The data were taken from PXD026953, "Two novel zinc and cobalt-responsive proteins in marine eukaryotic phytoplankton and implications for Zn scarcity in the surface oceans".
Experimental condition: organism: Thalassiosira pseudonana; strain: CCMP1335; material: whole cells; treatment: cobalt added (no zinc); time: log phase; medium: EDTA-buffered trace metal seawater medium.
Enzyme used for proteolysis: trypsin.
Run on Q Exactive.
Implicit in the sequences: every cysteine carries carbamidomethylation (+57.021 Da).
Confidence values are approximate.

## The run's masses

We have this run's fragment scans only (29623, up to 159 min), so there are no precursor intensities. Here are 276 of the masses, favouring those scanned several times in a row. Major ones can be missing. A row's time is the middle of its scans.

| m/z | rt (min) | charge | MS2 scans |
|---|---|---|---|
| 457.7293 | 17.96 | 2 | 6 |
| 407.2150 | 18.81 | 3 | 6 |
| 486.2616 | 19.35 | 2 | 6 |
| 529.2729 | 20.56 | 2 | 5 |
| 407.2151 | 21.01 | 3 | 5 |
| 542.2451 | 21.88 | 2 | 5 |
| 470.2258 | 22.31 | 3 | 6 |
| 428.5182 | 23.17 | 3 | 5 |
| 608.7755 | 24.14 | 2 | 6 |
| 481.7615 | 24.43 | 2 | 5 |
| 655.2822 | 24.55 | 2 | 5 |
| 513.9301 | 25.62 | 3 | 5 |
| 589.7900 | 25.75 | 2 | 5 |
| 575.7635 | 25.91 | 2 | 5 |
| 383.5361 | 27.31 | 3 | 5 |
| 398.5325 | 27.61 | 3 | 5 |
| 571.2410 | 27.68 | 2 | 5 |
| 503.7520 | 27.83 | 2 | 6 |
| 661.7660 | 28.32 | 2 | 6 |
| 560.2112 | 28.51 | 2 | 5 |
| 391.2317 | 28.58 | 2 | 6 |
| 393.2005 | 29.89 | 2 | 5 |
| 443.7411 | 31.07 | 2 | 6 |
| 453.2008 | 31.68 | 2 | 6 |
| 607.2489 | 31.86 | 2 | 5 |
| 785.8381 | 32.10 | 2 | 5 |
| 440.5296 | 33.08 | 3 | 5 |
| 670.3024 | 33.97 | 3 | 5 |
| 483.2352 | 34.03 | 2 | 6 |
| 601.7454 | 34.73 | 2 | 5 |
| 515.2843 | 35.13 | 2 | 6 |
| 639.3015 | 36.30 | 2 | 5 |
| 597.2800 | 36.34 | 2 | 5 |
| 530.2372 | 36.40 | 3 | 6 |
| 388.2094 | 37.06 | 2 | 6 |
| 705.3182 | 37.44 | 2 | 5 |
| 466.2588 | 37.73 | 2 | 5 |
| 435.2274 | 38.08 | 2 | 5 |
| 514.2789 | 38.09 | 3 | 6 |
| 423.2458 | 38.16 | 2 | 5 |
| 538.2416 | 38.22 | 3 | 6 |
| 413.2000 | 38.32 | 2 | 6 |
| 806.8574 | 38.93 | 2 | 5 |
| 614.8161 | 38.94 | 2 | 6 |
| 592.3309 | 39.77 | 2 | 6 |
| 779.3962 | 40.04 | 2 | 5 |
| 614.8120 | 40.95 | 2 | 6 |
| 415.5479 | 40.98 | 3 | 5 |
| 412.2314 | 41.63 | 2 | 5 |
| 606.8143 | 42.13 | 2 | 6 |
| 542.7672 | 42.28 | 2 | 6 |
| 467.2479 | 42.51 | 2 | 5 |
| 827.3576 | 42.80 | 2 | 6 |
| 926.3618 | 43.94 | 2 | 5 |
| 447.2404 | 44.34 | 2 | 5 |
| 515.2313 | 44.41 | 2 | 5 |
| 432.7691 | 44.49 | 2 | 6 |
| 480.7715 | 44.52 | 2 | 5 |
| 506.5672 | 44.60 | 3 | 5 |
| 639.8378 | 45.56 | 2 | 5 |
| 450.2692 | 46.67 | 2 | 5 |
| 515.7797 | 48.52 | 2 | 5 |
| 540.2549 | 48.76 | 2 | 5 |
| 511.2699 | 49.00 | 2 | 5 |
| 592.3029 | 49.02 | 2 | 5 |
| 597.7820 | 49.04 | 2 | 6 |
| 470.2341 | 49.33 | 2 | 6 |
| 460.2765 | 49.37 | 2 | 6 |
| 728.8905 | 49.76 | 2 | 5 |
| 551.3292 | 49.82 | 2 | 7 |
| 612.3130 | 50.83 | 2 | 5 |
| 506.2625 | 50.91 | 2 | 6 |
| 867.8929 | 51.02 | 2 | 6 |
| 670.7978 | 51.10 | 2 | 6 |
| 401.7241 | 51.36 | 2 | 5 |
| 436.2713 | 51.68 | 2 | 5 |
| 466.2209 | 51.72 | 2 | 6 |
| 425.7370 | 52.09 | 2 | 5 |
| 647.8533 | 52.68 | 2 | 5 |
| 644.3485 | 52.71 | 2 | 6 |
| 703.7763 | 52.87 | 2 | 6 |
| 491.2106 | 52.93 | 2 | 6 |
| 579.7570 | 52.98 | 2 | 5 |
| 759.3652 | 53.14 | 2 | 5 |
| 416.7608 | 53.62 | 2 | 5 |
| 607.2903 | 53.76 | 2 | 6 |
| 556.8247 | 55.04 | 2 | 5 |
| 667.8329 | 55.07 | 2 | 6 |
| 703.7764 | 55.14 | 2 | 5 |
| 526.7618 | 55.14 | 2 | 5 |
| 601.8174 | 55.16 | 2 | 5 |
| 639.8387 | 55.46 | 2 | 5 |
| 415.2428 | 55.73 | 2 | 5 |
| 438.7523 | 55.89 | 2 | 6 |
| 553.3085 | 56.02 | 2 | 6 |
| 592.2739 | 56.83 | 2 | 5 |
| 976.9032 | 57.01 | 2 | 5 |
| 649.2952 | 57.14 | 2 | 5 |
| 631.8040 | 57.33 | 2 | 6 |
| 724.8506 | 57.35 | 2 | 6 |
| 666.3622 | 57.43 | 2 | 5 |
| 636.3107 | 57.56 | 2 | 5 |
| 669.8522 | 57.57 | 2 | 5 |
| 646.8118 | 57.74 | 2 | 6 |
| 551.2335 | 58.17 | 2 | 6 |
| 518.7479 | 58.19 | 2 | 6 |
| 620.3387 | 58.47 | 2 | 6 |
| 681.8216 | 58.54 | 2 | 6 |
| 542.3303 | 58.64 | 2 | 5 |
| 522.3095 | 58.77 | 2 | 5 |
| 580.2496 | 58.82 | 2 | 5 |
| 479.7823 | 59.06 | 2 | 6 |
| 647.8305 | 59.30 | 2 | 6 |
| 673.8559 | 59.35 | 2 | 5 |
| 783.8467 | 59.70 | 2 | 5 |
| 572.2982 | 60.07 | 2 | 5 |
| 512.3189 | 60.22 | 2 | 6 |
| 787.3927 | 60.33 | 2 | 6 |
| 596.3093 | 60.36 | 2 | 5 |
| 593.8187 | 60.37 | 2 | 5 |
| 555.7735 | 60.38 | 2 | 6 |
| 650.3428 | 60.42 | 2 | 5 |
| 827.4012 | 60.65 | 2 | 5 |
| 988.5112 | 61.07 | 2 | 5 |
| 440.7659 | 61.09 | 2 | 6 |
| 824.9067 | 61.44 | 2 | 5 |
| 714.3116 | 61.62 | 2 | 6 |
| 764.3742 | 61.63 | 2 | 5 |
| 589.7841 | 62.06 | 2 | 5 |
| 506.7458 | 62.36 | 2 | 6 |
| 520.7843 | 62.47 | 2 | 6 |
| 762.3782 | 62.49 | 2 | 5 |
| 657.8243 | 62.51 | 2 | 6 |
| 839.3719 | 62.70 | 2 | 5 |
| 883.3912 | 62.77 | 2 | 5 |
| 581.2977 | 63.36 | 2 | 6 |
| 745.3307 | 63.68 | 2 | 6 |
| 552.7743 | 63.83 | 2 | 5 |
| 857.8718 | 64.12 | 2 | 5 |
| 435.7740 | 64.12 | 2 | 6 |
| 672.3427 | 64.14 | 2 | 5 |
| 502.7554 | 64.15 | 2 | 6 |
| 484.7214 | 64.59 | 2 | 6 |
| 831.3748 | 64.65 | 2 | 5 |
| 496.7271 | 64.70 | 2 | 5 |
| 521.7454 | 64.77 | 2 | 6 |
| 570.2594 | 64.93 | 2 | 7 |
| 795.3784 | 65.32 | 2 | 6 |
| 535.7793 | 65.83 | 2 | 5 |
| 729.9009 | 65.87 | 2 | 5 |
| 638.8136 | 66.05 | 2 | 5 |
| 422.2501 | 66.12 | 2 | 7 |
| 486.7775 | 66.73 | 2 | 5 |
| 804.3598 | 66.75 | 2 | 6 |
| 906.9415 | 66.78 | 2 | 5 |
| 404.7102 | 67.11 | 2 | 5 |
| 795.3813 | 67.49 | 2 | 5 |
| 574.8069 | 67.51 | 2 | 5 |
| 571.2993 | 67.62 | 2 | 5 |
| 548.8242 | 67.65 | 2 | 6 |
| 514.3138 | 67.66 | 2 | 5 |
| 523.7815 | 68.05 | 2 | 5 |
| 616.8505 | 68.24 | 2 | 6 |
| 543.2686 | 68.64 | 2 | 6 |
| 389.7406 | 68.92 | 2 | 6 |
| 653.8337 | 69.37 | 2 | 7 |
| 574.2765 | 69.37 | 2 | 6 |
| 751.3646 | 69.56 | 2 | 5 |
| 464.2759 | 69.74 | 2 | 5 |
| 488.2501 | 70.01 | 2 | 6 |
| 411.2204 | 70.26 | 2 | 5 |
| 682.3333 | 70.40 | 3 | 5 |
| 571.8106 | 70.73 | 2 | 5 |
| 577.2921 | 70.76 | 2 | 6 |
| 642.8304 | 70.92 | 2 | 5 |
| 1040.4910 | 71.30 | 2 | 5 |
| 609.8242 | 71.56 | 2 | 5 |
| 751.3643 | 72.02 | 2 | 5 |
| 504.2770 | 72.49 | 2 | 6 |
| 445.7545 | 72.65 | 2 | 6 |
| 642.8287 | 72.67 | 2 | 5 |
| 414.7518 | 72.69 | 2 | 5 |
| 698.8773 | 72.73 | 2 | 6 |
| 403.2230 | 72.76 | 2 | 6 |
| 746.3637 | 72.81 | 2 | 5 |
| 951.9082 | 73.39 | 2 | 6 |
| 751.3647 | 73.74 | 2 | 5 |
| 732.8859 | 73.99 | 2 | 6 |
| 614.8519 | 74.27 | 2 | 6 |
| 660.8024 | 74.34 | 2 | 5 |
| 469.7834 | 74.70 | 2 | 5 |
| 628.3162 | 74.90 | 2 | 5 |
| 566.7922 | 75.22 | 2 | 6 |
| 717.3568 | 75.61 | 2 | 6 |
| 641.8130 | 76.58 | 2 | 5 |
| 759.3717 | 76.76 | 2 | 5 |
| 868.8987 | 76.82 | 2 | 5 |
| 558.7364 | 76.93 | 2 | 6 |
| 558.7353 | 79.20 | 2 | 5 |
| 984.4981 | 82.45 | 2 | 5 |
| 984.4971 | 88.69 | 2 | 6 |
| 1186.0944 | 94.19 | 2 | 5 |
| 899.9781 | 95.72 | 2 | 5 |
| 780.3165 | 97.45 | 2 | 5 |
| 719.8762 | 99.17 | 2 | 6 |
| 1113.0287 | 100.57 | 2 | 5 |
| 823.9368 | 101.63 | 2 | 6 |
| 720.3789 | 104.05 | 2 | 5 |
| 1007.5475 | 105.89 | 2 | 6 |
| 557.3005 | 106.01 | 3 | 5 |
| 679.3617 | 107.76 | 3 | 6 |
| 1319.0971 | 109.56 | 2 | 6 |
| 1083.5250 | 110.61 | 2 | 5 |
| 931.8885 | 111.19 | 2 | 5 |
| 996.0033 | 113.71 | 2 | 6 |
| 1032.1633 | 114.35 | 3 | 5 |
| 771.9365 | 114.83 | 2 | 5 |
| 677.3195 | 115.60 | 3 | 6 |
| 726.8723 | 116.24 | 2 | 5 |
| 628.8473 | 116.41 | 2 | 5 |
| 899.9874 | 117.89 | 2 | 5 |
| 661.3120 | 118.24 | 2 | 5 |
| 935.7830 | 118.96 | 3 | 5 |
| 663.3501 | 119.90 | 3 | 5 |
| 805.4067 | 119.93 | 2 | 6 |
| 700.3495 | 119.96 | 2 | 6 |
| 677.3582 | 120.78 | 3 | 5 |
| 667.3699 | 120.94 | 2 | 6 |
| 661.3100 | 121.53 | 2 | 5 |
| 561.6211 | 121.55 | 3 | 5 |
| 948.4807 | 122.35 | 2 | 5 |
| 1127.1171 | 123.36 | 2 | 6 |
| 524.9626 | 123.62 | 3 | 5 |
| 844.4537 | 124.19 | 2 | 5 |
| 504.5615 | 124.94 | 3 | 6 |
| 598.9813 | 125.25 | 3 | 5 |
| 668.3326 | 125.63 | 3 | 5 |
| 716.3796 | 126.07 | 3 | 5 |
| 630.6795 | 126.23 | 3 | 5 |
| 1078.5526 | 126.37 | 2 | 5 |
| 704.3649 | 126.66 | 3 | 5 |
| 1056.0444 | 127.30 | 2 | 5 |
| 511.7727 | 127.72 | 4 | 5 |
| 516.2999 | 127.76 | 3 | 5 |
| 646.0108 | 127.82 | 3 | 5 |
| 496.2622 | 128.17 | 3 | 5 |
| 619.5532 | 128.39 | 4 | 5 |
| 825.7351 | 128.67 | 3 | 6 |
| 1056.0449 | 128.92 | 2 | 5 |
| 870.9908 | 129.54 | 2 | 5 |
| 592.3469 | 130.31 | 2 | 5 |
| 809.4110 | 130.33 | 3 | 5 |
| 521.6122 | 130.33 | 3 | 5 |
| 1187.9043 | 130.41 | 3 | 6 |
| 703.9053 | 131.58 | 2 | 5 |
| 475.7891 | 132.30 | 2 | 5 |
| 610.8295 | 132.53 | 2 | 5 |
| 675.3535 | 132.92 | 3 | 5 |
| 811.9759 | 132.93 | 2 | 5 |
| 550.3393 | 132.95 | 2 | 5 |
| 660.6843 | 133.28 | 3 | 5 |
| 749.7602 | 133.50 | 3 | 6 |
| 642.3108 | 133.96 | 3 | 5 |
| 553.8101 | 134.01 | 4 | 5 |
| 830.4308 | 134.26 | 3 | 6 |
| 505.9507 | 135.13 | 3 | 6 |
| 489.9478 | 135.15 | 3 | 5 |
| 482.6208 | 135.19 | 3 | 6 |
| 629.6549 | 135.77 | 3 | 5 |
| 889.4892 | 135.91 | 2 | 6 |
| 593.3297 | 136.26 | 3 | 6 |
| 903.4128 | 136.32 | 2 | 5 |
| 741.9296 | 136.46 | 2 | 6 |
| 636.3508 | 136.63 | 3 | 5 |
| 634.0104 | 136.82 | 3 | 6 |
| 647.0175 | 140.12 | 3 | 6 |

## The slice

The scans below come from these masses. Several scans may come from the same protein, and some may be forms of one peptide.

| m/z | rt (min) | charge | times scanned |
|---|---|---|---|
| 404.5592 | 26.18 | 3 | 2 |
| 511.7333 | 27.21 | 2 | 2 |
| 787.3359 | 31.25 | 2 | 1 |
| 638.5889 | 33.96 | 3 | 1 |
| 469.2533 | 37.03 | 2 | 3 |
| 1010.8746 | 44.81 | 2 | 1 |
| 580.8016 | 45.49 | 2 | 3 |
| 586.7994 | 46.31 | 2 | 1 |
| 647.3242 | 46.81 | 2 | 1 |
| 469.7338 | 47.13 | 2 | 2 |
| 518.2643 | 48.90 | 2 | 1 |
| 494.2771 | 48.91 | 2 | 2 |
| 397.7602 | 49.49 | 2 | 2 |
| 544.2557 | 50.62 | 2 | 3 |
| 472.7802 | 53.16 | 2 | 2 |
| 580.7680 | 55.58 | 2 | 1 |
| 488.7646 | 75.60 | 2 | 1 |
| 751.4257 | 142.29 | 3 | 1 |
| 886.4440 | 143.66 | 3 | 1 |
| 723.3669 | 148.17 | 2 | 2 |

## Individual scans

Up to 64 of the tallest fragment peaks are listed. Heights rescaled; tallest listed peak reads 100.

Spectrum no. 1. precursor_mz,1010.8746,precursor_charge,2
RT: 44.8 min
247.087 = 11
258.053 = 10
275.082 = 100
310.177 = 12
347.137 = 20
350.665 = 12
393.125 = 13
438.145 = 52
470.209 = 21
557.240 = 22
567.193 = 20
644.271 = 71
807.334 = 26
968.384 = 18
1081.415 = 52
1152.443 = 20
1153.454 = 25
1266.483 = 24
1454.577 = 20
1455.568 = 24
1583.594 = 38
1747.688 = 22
Peptide: NCYESTNANCYSSCYK
Probability correct: 0.99
Ion assignments: 310.177 y2, 470.209 y3, 557.240 y4, 644.271 y5, 807.334 y6, 1081.415 y8, 1152.443 y9, 1266.483 y10, 1454.577 y12, 1583.594 y13, 275.082 b2, 438.145 b3, 567.193 b4, 258.053 b2-NH3, 247.087 a2, 1153.454 y9 isotope

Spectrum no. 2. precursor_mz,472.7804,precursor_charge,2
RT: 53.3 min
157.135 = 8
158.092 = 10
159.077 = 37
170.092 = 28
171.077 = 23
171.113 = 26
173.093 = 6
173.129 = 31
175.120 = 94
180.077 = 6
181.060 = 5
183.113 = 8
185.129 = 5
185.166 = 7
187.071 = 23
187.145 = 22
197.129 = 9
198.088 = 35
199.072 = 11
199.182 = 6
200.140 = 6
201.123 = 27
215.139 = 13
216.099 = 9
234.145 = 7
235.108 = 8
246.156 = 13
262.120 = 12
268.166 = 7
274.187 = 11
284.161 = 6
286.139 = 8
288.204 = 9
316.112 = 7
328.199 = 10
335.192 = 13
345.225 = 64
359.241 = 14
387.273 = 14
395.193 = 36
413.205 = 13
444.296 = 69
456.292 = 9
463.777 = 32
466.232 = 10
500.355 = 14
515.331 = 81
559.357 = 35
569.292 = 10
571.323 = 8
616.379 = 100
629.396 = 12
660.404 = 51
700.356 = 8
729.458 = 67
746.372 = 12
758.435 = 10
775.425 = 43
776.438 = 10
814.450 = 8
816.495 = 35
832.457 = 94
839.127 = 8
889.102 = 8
Peptide: QSLTAVGIR
Probability correct: 0.99
Ion assignments: 175.120 y1, 288.204 y2, 345.225 y3, 444.296 y4, 515.331 y5, 616.379 y6, 729.458 y7, 816.495 y8, 216.099 b2, 158.092 y1-NH3, 328.199 y3-NH3, 198.088 b2-H2O, 199.072 b2-NH3, 413.205 b4-NH3, 463.777 precursor-H2O^2, 171.113 int(AV), 173.093 int(TA), 173.129 int(SL-CO), 183.113 int(SL-H2O), 187.145 int(LT-CO), 197.129 int(LT-H2O), 201.123 int(SL), 215.139 int(LT)

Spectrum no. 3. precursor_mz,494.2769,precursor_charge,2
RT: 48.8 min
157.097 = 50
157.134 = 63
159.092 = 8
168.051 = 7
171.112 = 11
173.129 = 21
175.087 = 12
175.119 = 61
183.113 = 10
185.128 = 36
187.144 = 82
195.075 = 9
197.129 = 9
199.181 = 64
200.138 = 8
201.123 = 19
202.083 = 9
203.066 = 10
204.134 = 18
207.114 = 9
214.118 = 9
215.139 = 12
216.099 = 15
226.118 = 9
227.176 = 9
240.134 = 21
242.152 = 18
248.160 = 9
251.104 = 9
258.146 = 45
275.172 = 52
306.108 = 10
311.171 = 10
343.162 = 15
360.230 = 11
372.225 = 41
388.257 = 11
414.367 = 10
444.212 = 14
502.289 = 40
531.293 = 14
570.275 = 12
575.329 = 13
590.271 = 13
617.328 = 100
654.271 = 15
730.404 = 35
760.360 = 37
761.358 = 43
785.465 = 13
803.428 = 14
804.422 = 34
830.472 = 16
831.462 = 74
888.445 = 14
Peptide: GVTINDLQK
Probability correct: 0.98
Ion assignments: 275.172 y2, 388.257 y3, 617.328 y5, 730.404 y6, 831.462 y7, 157.097 b2, 258.146 b3, 240.134 b3-H2O, 343.162 int(IND), 444.212 int(TIND)

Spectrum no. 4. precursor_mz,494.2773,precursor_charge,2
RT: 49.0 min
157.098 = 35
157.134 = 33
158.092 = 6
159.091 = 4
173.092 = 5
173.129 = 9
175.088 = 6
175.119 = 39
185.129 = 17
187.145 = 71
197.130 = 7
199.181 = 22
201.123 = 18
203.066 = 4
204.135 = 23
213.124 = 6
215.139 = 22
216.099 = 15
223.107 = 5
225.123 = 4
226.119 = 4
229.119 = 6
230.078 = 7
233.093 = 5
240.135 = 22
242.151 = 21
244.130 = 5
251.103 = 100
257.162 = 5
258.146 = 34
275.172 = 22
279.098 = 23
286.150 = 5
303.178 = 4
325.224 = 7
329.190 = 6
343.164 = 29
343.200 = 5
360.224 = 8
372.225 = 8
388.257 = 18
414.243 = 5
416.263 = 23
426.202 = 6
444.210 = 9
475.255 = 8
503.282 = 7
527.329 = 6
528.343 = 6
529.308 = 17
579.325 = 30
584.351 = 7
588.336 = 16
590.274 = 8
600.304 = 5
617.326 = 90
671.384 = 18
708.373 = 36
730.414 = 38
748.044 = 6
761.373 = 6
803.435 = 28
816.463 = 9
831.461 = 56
The same precursor as scan 3 and at about the same time. Shared peaks include that scan's b2, b3, y2, y3, y5, y6 and y7.
Peptide: GVTINDLQK
Probability correct: 0.99
Ion assignments: 275.172 y2, 388.257 y3, 503.282 y4, 617.326 y5, 730.414 y6, 831.461 y7, 157.098 b2, 258.146 b3, 600.304 b6, 257.162 y2-H2O, 240.135 b3-H2O, 343.164 int(IND), 444.210 int(TIND)

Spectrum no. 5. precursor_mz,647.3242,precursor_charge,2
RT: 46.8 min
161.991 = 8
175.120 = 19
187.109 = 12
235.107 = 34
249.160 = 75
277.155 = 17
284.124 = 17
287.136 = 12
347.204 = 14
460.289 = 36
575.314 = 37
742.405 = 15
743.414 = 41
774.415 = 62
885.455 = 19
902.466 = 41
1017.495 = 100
Peptide: LYDQQADLTAR
Probability correct: 0.99
Ion assignments: 175.120 y1, 347.204 y3, 460.289 y4, 575.314 y5, 774.415 y7, 902.466 y8, 1017.495 y9, 277.155 b2, 885.455 y8-NH3, 249.160 a2

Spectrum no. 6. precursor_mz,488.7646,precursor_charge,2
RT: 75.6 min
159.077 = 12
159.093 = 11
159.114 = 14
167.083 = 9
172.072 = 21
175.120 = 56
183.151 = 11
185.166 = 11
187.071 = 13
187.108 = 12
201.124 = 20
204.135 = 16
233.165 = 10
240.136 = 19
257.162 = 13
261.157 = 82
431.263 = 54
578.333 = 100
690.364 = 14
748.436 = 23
Peptide: GGGGGLFGIGGK
Probability correct: 0.99
Ion assignments: 204.135 y2, 261.157 y3, 431.263 y5, 578.333 y6, 748.436 y8, 172.072 b3, 187.108 y2-NH3

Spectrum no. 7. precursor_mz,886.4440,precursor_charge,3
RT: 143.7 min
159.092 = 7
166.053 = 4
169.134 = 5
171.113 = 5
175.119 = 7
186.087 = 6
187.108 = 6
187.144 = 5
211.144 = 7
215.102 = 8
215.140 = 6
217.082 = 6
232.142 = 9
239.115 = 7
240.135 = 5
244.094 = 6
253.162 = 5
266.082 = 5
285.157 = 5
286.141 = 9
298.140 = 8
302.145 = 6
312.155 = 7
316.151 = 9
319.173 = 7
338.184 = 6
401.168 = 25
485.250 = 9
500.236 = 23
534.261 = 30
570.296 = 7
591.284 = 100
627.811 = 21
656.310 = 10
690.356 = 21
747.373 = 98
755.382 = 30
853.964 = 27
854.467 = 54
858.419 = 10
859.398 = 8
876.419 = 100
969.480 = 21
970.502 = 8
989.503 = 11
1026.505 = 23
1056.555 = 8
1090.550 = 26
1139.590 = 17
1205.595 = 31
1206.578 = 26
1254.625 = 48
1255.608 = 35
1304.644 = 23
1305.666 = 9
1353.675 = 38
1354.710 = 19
Peptide: HTVFGNVVDGLDVVDTIEGVGSQSGR
Probability correct: 0.99
Ion assignments: 175.119 y1, 232.142 y2, 319.173 y3, 534.261 y5, 591.284 y6, 690.356 y7, 747.373 y8, 876.419 y9, 989.503 y10, 1090.550 y11, 1205.595 y12, 1304.644 y13, 239.115 b2, 338.184 b3, 485.250 b4, 656.310 b6, 755.382 b7, 854.467 b8, 969.480 b9, 1026.505 b10, 1139.590 b11, 570.296 b11^2, 1254.625 b12, 627.811 b12^2, 1353.675 b13, 302.145 y3-NH3, 858.419 y9-H2O, 859.398 y9-NH3, 171.113 int(GL), 187.108 int(VD-CO), 187.144 int(TI-CO), 215.102 int(VD), 215.140 int(TI), 217.082 int(DT), 286.141 int(DGL), 298.140 int(VDT-H2O), 316.151 int(VDT), 401.168 int(DGLD)

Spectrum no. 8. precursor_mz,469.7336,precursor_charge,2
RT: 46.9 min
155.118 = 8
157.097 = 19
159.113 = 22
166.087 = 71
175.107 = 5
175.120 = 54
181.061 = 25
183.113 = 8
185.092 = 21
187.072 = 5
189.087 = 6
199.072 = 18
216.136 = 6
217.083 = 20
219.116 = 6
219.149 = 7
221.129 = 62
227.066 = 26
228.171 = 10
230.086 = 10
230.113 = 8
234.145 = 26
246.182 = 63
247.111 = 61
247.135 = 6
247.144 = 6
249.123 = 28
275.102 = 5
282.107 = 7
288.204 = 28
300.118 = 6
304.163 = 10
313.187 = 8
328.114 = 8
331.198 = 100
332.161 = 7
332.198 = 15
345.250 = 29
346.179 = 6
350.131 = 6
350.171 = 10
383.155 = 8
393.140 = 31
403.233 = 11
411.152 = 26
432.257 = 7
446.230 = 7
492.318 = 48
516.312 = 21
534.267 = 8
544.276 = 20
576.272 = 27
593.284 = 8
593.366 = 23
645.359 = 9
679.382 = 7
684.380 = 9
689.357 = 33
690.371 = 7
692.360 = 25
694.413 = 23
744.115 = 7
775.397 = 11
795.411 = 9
Peptide: VM(ox)VFDPSK
Probability correct: 0.99
Ion assignments: 234.145 y2, 331.198 y3, 446.230 y4, 593.284 y5, 692.360 y6, 247.111 b2, 346.179 b3, 216.136 y2-H2O, 313.187 y3-H2O, 576.272 y5-NH3, 775.397 y7-CH4SO, 183.113 b2-CH4SO, 544.276 b5-CH4SO, 219.116 a2, 282.107 int(DPS-H2O), 300.118 int(DPS)

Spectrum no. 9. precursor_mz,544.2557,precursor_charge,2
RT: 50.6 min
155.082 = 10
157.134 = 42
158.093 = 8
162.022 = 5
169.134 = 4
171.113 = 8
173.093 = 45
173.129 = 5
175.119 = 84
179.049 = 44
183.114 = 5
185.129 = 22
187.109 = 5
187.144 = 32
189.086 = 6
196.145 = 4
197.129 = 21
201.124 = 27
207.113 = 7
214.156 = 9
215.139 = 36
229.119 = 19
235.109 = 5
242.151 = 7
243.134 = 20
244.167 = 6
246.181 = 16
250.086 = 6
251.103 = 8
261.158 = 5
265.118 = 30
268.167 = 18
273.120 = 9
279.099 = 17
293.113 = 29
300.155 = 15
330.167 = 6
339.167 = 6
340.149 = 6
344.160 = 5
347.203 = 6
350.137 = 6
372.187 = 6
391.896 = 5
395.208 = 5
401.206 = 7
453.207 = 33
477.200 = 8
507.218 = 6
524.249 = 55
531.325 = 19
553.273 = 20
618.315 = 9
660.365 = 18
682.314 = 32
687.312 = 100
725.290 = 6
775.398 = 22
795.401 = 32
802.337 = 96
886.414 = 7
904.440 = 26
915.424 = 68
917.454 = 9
Peptide: ATLDYAYDR
Probability correct: 0.99
Ion assignments: 175.119 y1, 453.207 y3, 524.249 y4, 687.312 y5, 344.160 y5^2, 802.337 y6, 915.424 y7, 173.093 b2, 401.206 b4, 158.093 y1-NH3, 273.120 y2-NH3, 507.218 y4-NH3, 155.082 b2-H2O, 268.167 b3-H2O, 187.144 int(TL-CO), 197.129 int(TL-H2O), 201.124 int(LD-CO), 207.113 int(YA-CO), 215.139 int(TL), 229.119 int(LD), 235.109 int(YA), 251.103 int(DY-CO), 279.099 int(DY), 330.167 int(TLD), 350.137 int(DYA)

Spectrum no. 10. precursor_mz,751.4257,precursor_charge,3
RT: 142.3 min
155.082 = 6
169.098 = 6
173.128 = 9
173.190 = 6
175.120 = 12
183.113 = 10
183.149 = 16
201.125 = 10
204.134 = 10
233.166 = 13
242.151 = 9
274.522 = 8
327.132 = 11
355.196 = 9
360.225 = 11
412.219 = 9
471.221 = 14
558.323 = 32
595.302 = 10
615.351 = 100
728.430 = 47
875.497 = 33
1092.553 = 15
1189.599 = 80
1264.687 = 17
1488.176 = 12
Peptide: AGLNDPSKPIASLIFLGPTGVGK
Probability correct: 0.90
Ion assignments: 204.134 y2, 360.225 y4, 558.323 y6, 615.351 y7, 728.430 y8, 875.497 y9, 242.151 b3, 471.221 b5, 1264.687 b13, 155.082 int(GP), 173.128 int(SL-CO), 183.113 int(SL-H2O), 201.125 int(SL), 327.132 int(NDP), 355.196 int(PTGV), 412.219 int(PTGVG)

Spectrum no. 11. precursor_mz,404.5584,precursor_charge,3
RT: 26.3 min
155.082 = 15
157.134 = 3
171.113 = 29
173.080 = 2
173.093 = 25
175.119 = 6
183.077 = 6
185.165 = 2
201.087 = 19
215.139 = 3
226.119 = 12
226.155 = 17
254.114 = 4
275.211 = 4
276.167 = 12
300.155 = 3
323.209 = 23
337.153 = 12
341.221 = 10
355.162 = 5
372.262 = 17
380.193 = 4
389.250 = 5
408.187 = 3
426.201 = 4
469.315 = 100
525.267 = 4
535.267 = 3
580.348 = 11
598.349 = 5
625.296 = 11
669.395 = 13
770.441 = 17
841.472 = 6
Peptide: GLEAATAEPPKK
Probability correct: 0.99
Ion assignments: 275.211 y2, 372.262 y3, 469.315 y4, 669.395 y6, 770.441 y7, 841.472 y8, 171.113 b2, 300.155 b3, 580.348 y5-H2O, 525.267 b6-H2O, 155.082 int(AT-H2O), 173.093 int(AT), 183.077 int(EA-H2O), 201.087 int(EA), 226.155 int(PK), 323.209 int(PPK)

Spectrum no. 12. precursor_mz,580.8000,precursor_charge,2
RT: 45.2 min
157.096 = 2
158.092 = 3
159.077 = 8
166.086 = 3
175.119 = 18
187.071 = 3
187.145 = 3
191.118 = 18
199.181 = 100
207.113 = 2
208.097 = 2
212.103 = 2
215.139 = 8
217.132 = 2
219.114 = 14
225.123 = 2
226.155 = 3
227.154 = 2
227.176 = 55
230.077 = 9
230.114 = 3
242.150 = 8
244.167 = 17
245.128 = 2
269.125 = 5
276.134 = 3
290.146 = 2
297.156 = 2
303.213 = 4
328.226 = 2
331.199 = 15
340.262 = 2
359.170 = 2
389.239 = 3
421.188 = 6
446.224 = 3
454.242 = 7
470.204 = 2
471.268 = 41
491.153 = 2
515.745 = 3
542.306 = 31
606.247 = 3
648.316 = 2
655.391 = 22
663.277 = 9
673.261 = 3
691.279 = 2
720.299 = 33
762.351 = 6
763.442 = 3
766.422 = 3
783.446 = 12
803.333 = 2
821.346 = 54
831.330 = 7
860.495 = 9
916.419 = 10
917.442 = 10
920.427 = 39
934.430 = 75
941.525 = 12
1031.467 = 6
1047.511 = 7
Peptide: IILTGGCDSPK
Probability correct: 0.99
Ion assignments: 244.167 y2, 331.199 y3, 446.224 y4, 606.247 y5, 663.277 y6, 720.299 y7, 821.346 y8, 934.430 y9, 1047.511 y10, 227.176 b2, 340.262 b3, 917.442 b9, 226.155 y2-H2O, 803.333 y8-H2O, 916.419 y9-H2O, 515.745 y10-NH3^2, 199.181 a2, 159.077 int(TG), 187.145 int(LT-CO), 215.139 int(LT), 328.226 int(ILT)
Probably co-isolated: FAGTQLAPAQR [z=2] - 175.119 y1, 219.114 b2, 276.134 b3, 471.268 y4, 542.306 y5, 655.391 y6, 783.446 y7

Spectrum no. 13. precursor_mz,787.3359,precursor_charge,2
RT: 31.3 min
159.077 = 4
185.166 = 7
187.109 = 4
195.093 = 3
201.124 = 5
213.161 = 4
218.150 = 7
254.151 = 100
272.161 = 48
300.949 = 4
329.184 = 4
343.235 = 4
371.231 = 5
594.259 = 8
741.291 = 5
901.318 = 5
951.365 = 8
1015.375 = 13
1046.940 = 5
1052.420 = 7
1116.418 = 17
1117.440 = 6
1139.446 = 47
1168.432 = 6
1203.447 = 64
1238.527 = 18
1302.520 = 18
Peptide: ASIVSTNCM(ox)SCEAK
Probability correct: 0.99
Ion assignments: 218.150 y2, 594.259 y5, 741.291 y6, 901.318 y7, 1015.375 y8, 1116.418 y9, 1203.447 y10, 1302.520 y11, 159.077 b2, 272.161 b3, 371.231 b4, 201.124 y2-NH3, 329.184 y3-H2O, 951.365 y8-CH4SO, 1052.420 y9-CH4SO, 1139.446 y10-CH4SO, 1238.527 y11-CH4SO, 254.151 b3-H2O, 343.235 a4, 185.166 int(IV-CO), 187.109 int(VS), 213.161 int(IV)

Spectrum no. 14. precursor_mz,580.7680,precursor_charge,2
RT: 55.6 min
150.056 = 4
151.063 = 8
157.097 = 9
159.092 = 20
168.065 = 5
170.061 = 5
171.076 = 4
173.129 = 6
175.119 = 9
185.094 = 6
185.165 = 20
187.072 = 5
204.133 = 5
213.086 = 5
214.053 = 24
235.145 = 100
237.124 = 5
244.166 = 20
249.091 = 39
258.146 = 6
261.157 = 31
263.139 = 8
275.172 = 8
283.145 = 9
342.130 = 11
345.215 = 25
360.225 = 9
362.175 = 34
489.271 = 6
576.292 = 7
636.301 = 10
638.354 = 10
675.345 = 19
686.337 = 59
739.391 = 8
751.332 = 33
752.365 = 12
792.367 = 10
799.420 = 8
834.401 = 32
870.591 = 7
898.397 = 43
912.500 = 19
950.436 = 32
Peptide: VYFDM(ox)EVGGK
Probability correct: 0.99
Ion assignments: 204.133 y2, 261.157 y3, 360.225 y4, 489.271 y5, 636.301 y6, 751.332 y7, 898.397 y8, 263.139 b2, 834.401 y8-CH4SO, 235.145 a2

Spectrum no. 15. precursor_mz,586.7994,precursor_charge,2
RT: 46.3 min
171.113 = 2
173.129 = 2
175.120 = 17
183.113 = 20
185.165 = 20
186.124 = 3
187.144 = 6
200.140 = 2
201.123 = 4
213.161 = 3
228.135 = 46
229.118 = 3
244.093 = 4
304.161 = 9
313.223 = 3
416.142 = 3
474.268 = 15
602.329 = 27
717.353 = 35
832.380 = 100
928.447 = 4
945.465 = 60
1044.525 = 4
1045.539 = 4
Peptide: GAVIDDQGIER
Probability correct: 0.99
Ion assignments: 175.120 y1, 304.161 y2, 474.268 y4, 602.329 y5, 717.353 y6, 832.380 y7, 945.465 y8, 1044.525 y9, 228.135 b3, 928.447 y8-NH3, 200.140 a3, 171.113 int(AV), 185.165 int(VI-CO), 201.123 int(ID-CO), 213.161 int(VI), 229.118 int(ID), 244.093 int(DQ), 416.142 int(DDQG)

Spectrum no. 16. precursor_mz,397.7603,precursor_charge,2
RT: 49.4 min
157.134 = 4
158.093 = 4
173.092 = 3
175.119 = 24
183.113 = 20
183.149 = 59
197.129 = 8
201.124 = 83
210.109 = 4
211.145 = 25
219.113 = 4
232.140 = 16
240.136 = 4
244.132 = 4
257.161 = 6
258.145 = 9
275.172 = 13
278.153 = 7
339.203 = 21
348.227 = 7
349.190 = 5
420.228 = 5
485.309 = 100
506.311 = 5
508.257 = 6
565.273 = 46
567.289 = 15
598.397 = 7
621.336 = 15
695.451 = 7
Peptide: VPIPLQK
Probability correct: 0.95
Ion assignments: 275.172 y2, 485.309 y4, 598.397 y5, 695.451 y6, 348.227 y6^2, 197.129 b2, 257.161 y2-H2O, 258.145 y2-NH3, 339.203 int(PLQ)

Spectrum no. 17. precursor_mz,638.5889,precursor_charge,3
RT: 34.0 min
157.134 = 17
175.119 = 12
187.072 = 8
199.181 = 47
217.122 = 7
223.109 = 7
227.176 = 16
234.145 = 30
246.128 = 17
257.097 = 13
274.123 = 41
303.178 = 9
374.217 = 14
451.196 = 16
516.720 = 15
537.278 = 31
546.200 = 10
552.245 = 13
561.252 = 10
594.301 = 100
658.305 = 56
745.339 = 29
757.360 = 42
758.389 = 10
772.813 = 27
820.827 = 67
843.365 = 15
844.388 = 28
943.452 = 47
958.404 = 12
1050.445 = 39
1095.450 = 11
Peptide: LCPSNSCHDGFSTGCSK
Probability correct: 0.90
Ion assignments: 234.145 y2, 451.196 y4, 552.245 y5, 843.365 y8, 958.404 y9, 1095.450 y10, 820.827 y15^2, 274.123 b2, 217.122 y2-NH3, 246.128 a2, 546.200 int(PSNSC)
Probably co-isolated: LTHSNTGEDDSYGYAQR [z=3] - 175.119 y1, 303.178 y2, 374.217 y3, 537.278 y4, 594.301 y5, 757.360 y6

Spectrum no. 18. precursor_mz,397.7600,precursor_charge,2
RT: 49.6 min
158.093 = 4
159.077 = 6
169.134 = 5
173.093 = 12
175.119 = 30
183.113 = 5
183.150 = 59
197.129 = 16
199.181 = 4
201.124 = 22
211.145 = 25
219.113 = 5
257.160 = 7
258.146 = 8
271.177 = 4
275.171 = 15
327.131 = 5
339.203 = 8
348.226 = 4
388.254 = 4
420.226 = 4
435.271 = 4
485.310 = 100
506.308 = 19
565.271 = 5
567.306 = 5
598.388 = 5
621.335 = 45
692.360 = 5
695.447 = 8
Same precursor as scan 16 and at about the same time. Recurring here: scan 16's b2, y2, y4, y5, y6 and y6^2.
Peptide: VPIPLQK
Probability correct: 0.99
Ion assignments: 275.171 y2, 388.254 y3, 485.310 y4, 598.388 y5, 695.447 y6, 348.226 y6^2, 197.129 b2, 257.160 y2-H2O, 258.146 y2-NH3, 169.134 a2, 339.203 int(PLQ)

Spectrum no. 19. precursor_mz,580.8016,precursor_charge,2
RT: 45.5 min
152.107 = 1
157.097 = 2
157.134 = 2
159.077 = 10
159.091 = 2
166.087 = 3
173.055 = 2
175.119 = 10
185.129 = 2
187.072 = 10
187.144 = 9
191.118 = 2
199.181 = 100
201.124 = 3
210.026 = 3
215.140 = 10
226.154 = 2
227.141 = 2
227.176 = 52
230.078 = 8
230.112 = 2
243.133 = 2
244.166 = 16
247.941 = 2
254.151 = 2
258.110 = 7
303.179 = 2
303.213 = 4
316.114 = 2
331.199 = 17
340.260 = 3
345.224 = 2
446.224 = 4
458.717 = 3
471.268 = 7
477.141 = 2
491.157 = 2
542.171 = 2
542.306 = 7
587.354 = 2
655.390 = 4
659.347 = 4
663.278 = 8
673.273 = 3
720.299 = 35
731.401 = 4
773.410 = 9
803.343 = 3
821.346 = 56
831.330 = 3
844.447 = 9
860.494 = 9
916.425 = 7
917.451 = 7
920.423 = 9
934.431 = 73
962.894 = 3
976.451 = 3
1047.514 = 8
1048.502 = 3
Same precursor as scan 12 and at about the same time. The peaks in common include that scan's y2, y3, y4, y6, y7, y8, y9 and y10.
Peptide: IILTGGCDSPK
Probability correct: 0.99
Ion assignments: 244.166 y2, 331.199 y3, 446.224 y4, 663.278 y6, 720.299 y7, 821.346 y8, 934.431 y9, 1047.514 y10, 227.176 b2, 340.260 b3, 226.154 y2-H2O, 227.141 y2-NH3, 803.343 y8-H2O, 916.425 y9-H2O, 458.717 y9-H2O^2, 199.181 a2, 159.077 int(TG), 187.144 int(LT-CO), 215.140 int(LT)

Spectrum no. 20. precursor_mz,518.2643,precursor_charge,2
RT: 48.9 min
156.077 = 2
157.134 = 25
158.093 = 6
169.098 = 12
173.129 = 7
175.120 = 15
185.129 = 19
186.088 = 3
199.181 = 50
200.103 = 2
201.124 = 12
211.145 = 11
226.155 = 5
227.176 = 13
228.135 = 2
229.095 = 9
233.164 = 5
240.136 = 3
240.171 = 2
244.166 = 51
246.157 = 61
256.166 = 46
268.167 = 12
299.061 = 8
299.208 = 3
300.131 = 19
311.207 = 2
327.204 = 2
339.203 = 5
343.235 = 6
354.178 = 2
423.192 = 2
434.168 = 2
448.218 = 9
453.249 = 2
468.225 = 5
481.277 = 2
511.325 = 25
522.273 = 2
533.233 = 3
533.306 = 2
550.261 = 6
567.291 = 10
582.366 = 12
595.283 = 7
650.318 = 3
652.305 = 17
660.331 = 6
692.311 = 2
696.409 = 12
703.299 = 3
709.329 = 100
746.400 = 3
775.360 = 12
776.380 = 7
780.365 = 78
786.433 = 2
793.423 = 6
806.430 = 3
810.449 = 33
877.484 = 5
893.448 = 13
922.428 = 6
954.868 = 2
Peptide: AALAGGFSDAR
Probability correct: 0.99
Ion assignments: 175.120 y1, 246.157 y2, 448.218 y4, 595.283 y5, 652.305 y6, 709.329 y7, 780.365 y8, 893.448 y9, 256.166 b3, 327.204 b4, 158.093 y1-NH3, 692.311 y7-NH3, 299.208 a4, 157.134 int(AL-CO), 185.129 int(AL), 186.088 int(AGG)
Probably co-isolated: LLNNAPAVPK [z=2] - 227.176 b2, 244.166 y2, 343.235 y3, 511.325 y5, 582.366 y6, 696.409 y7, 810.449 y8

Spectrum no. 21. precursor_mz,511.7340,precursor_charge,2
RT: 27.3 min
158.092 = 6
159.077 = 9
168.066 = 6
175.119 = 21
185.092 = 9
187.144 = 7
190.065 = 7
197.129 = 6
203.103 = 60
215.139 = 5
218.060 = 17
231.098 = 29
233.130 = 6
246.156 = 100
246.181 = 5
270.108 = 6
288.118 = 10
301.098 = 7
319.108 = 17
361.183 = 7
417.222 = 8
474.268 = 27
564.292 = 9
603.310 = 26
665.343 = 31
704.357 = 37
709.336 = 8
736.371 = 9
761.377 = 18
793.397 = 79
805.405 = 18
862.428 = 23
Peptide: CGTTELDAR
Probability correct: 0.99
Ion assignments: 175.119 y1, 246.156 y2, 361.183 y3, 474.268 y4, 603.310 y5, 704.357 y6, 805.405 y7, 862.428 y8, 218.060 b2, 319.108 b3, 158.092 y1-NH3, 301.098 b3-H2O, 190.065 a2, 159.077 int(GT), 185.092 int(TT-H2O), 203.103 int(TT), 231.098 int(TE)

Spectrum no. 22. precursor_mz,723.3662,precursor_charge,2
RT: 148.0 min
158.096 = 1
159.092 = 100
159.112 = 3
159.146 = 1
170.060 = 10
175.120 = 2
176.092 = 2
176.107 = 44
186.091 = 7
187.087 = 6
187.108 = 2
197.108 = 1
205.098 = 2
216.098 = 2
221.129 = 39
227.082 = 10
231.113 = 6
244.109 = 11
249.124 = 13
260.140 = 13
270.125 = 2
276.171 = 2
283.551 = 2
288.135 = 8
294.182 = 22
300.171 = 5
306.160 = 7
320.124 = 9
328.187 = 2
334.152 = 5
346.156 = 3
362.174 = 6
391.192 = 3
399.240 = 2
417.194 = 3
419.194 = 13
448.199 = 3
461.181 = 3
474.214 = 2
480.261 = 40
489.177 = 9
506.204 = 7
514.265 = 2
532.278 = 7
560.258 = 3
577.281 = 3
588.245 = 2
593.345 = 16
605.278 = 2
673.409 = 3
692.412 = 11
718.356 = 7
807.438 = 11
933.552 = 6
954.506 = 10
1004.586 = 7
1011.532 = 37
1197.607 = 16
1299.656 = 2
Peptide: FTWGFDVIWFK
Probability correct: 0.99
Ion assignments: 294.182 y2, 480.261 y3, 593.345 y4, 692.412 y5, 807.438 y6, 954.506 y7, 1011.532 y8, 1197.607 y9, 249.124 b2, 276.171 y2-H2O, 231.113 b2-H2O, 417.194 b3-H2O, 474.214 b4-H2O, 221.129 a2, 205.098 int(GF), 244.109 int(WG), 260.140 int(TW-CO), 270.125 int(TW-H2O), 288.135 int(TW), 300.171 int(IW), 306.160 int(WF-CO), 320.124 int(GFD), 328.187 int(DVI), 334.152 int(WF), 362.174 int(FDV), 399.240 int(VIW), 419.194 int(GFDV), 506.204 int(WGFD), 514.265 int(DVIW), 159.092 W immonium

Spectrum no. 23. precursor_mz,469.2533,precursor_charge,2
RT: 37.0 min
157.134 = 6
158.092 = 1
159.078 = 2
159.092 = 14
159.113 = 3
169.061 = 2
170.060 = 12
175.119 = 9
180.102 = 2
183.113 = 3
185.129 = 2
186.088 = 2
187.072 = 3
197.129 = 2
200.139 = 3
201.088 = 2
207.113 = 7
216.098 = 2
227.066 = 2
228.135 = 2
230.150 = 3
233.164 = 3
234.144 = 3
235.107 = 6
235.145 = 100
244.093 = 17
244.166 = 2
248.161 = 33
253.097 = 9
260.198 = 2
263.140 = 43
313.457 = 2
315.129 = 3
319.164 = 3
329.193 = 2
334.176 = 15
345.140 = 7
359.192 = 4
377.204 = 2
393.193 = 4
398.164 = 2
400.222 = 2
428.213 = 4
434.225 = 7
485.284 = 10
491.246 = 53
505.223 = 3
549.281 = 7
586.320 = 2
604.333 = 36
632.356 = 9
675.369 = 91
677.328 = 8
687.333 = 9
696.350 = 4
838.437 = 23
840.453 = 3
Peptide: VYAIGGETK
Probability correct: 0.99
Ion assignments: 248.161 y2, 377.204 y3, 434.225 y4, 491.246 y5, 604.333 y6, 675.369 y7, 838.437 y8, 263.140 b2, 334.176 b3, 230.150 y2-H2O, 359.192 y3-H2O, 586.320 y6-H2O, 235.145 a2, 157.134 int(AI-CO), 159.078 int(GE-CO), 169.061 int(GE-H2O), 185.129 int(AI), 187.072 int(GE), 207.113 int(YA-CO), 228.135 int(IGG), 235.107 int(YA), 244.093 int(GGE), 345.140 int(GGET)

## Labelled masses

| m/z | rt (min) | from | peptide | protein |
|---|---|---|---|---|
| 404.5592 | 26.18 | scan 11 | GLEAATAEPPKK | Uncharacterized protein (B8BT04) |
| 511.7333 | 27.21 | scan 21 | CGTTELDAR | Chitin-binding type-1 domain-containing protein (B5YLX5) |
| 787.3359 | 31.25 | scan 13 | ASIVSTNCM(ox)SCEAK | Uncharacterized protein (B8C3T7) |
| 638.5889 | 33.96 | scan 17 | LCPSNSCHDGFSTGCSK | Uncharacterized protein (B8C3T7) |
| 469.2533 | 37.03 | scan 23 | VYAIGGETK | Galactose oxidase (B8C4U8) |
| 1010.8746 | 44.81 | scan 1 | NCYESTNANCYSSCYK | Uncharacterized protein (B8C3T7) |
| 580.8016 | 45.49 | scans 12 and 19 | IILTGGCDSPK | Galactose oxidase (B8C4U8) |
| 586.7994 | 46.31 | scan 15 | GAVIDDQGIER | MDH2 |
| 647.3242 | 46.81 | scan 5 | LYDQQADLTAR | CLPB2 |
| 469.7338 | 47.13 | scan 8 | VM(ox)VFDPSK | Galactose oxidase (B8C4U8) |
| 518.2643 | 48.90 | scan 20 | AALAGGFSDAR | Uncharacterized protein (B8BT04) |
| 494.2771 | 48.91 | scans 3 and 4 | GVTINDLQK | WW domain-containing protein (B8C257) |
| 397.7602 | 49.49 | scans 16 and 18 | VPIPLQK | MDH2 |
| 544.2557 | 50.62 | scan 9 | ATLDYAYDR | Uncharacterized protein (B8BT04) |
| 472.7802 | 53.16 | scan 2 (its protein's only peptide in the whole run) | QSLTAVGIR | Aquaporin (B8BU47) (rests on one peptide) |
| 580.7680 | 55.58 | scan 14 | VYFDM(ox)EVGGK | PPI1 |
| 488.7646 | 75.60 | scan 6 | GGGGGLFGIGGK | Uncharacterized protein (B8BT04) |
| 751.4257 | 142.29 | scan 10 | AGLNDPSKPIASLIFLGPTGVGK | a variant or close relative of CLPB2 |
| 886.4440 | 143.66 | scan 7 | HTVFGNVVDGLDVVDTIEGVGSQSGR | PPI1 |
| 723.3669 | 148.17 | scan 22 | FTWGFDVIWFK | Chitin-binding type-1 domain-containing protein (B5YLX5) |

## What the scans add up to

- Scans 1, 13 and 17: 3 peptides of Uncharacterized protein (THAPSDRAFT_268958, B8C3T7, Thalassiosira pseudonana). These scans cover residues 117-133, 171-186 and 284-297 of its 423 residues.
- Scans 5 and 10: 2 peptides of Member of the clp superfamily, regulatory beta subunit (CLPB2, B8CFD1, Thalassiosira pseudonana) or of its close relatives.
- Scans 6, 9, 11 and 20: 4 peptides of Uncharacterized protein (THAPSDRAFT_985, B8BT04, Thalassiosira pseudonana). These scans cover residues 62-70, 97-108, 124-134 and 185-196 of its 239 residues.
- Scans 7 and 14: 2 peptides of Peptidyl-prolyl cis-trans isomerase (PPI1, B8BVR6, Thalassiosira pseudonana). These scans cover residues 13-22 and 133-158 of its 173 residues.
- Scans 8, 12, 19 and 23: 3 peptides of Galactose oxidase (THAPSDRAFT_5851, B8C4U8, Thalassiosira pseudonana). These scans cover residues 69-79, 292-300 and 391-398 of its 435 residues.
- Scans 15, 16 and 18: 2 peptides of Malate dehydrogenase (MDH2, B8BZR1, Thalassiosira pseudonana). These scans cover residues 192-202 and 336-342 of its 364 residues.
- Scans 21 and 22: 2 peptides of Chitin-binding type-1 domain-containing protein (THAPS_26041, B5YLX5, Thalassiosira pseudonana). These scans cover residues 290-300 and 760-768 of its 918 residues.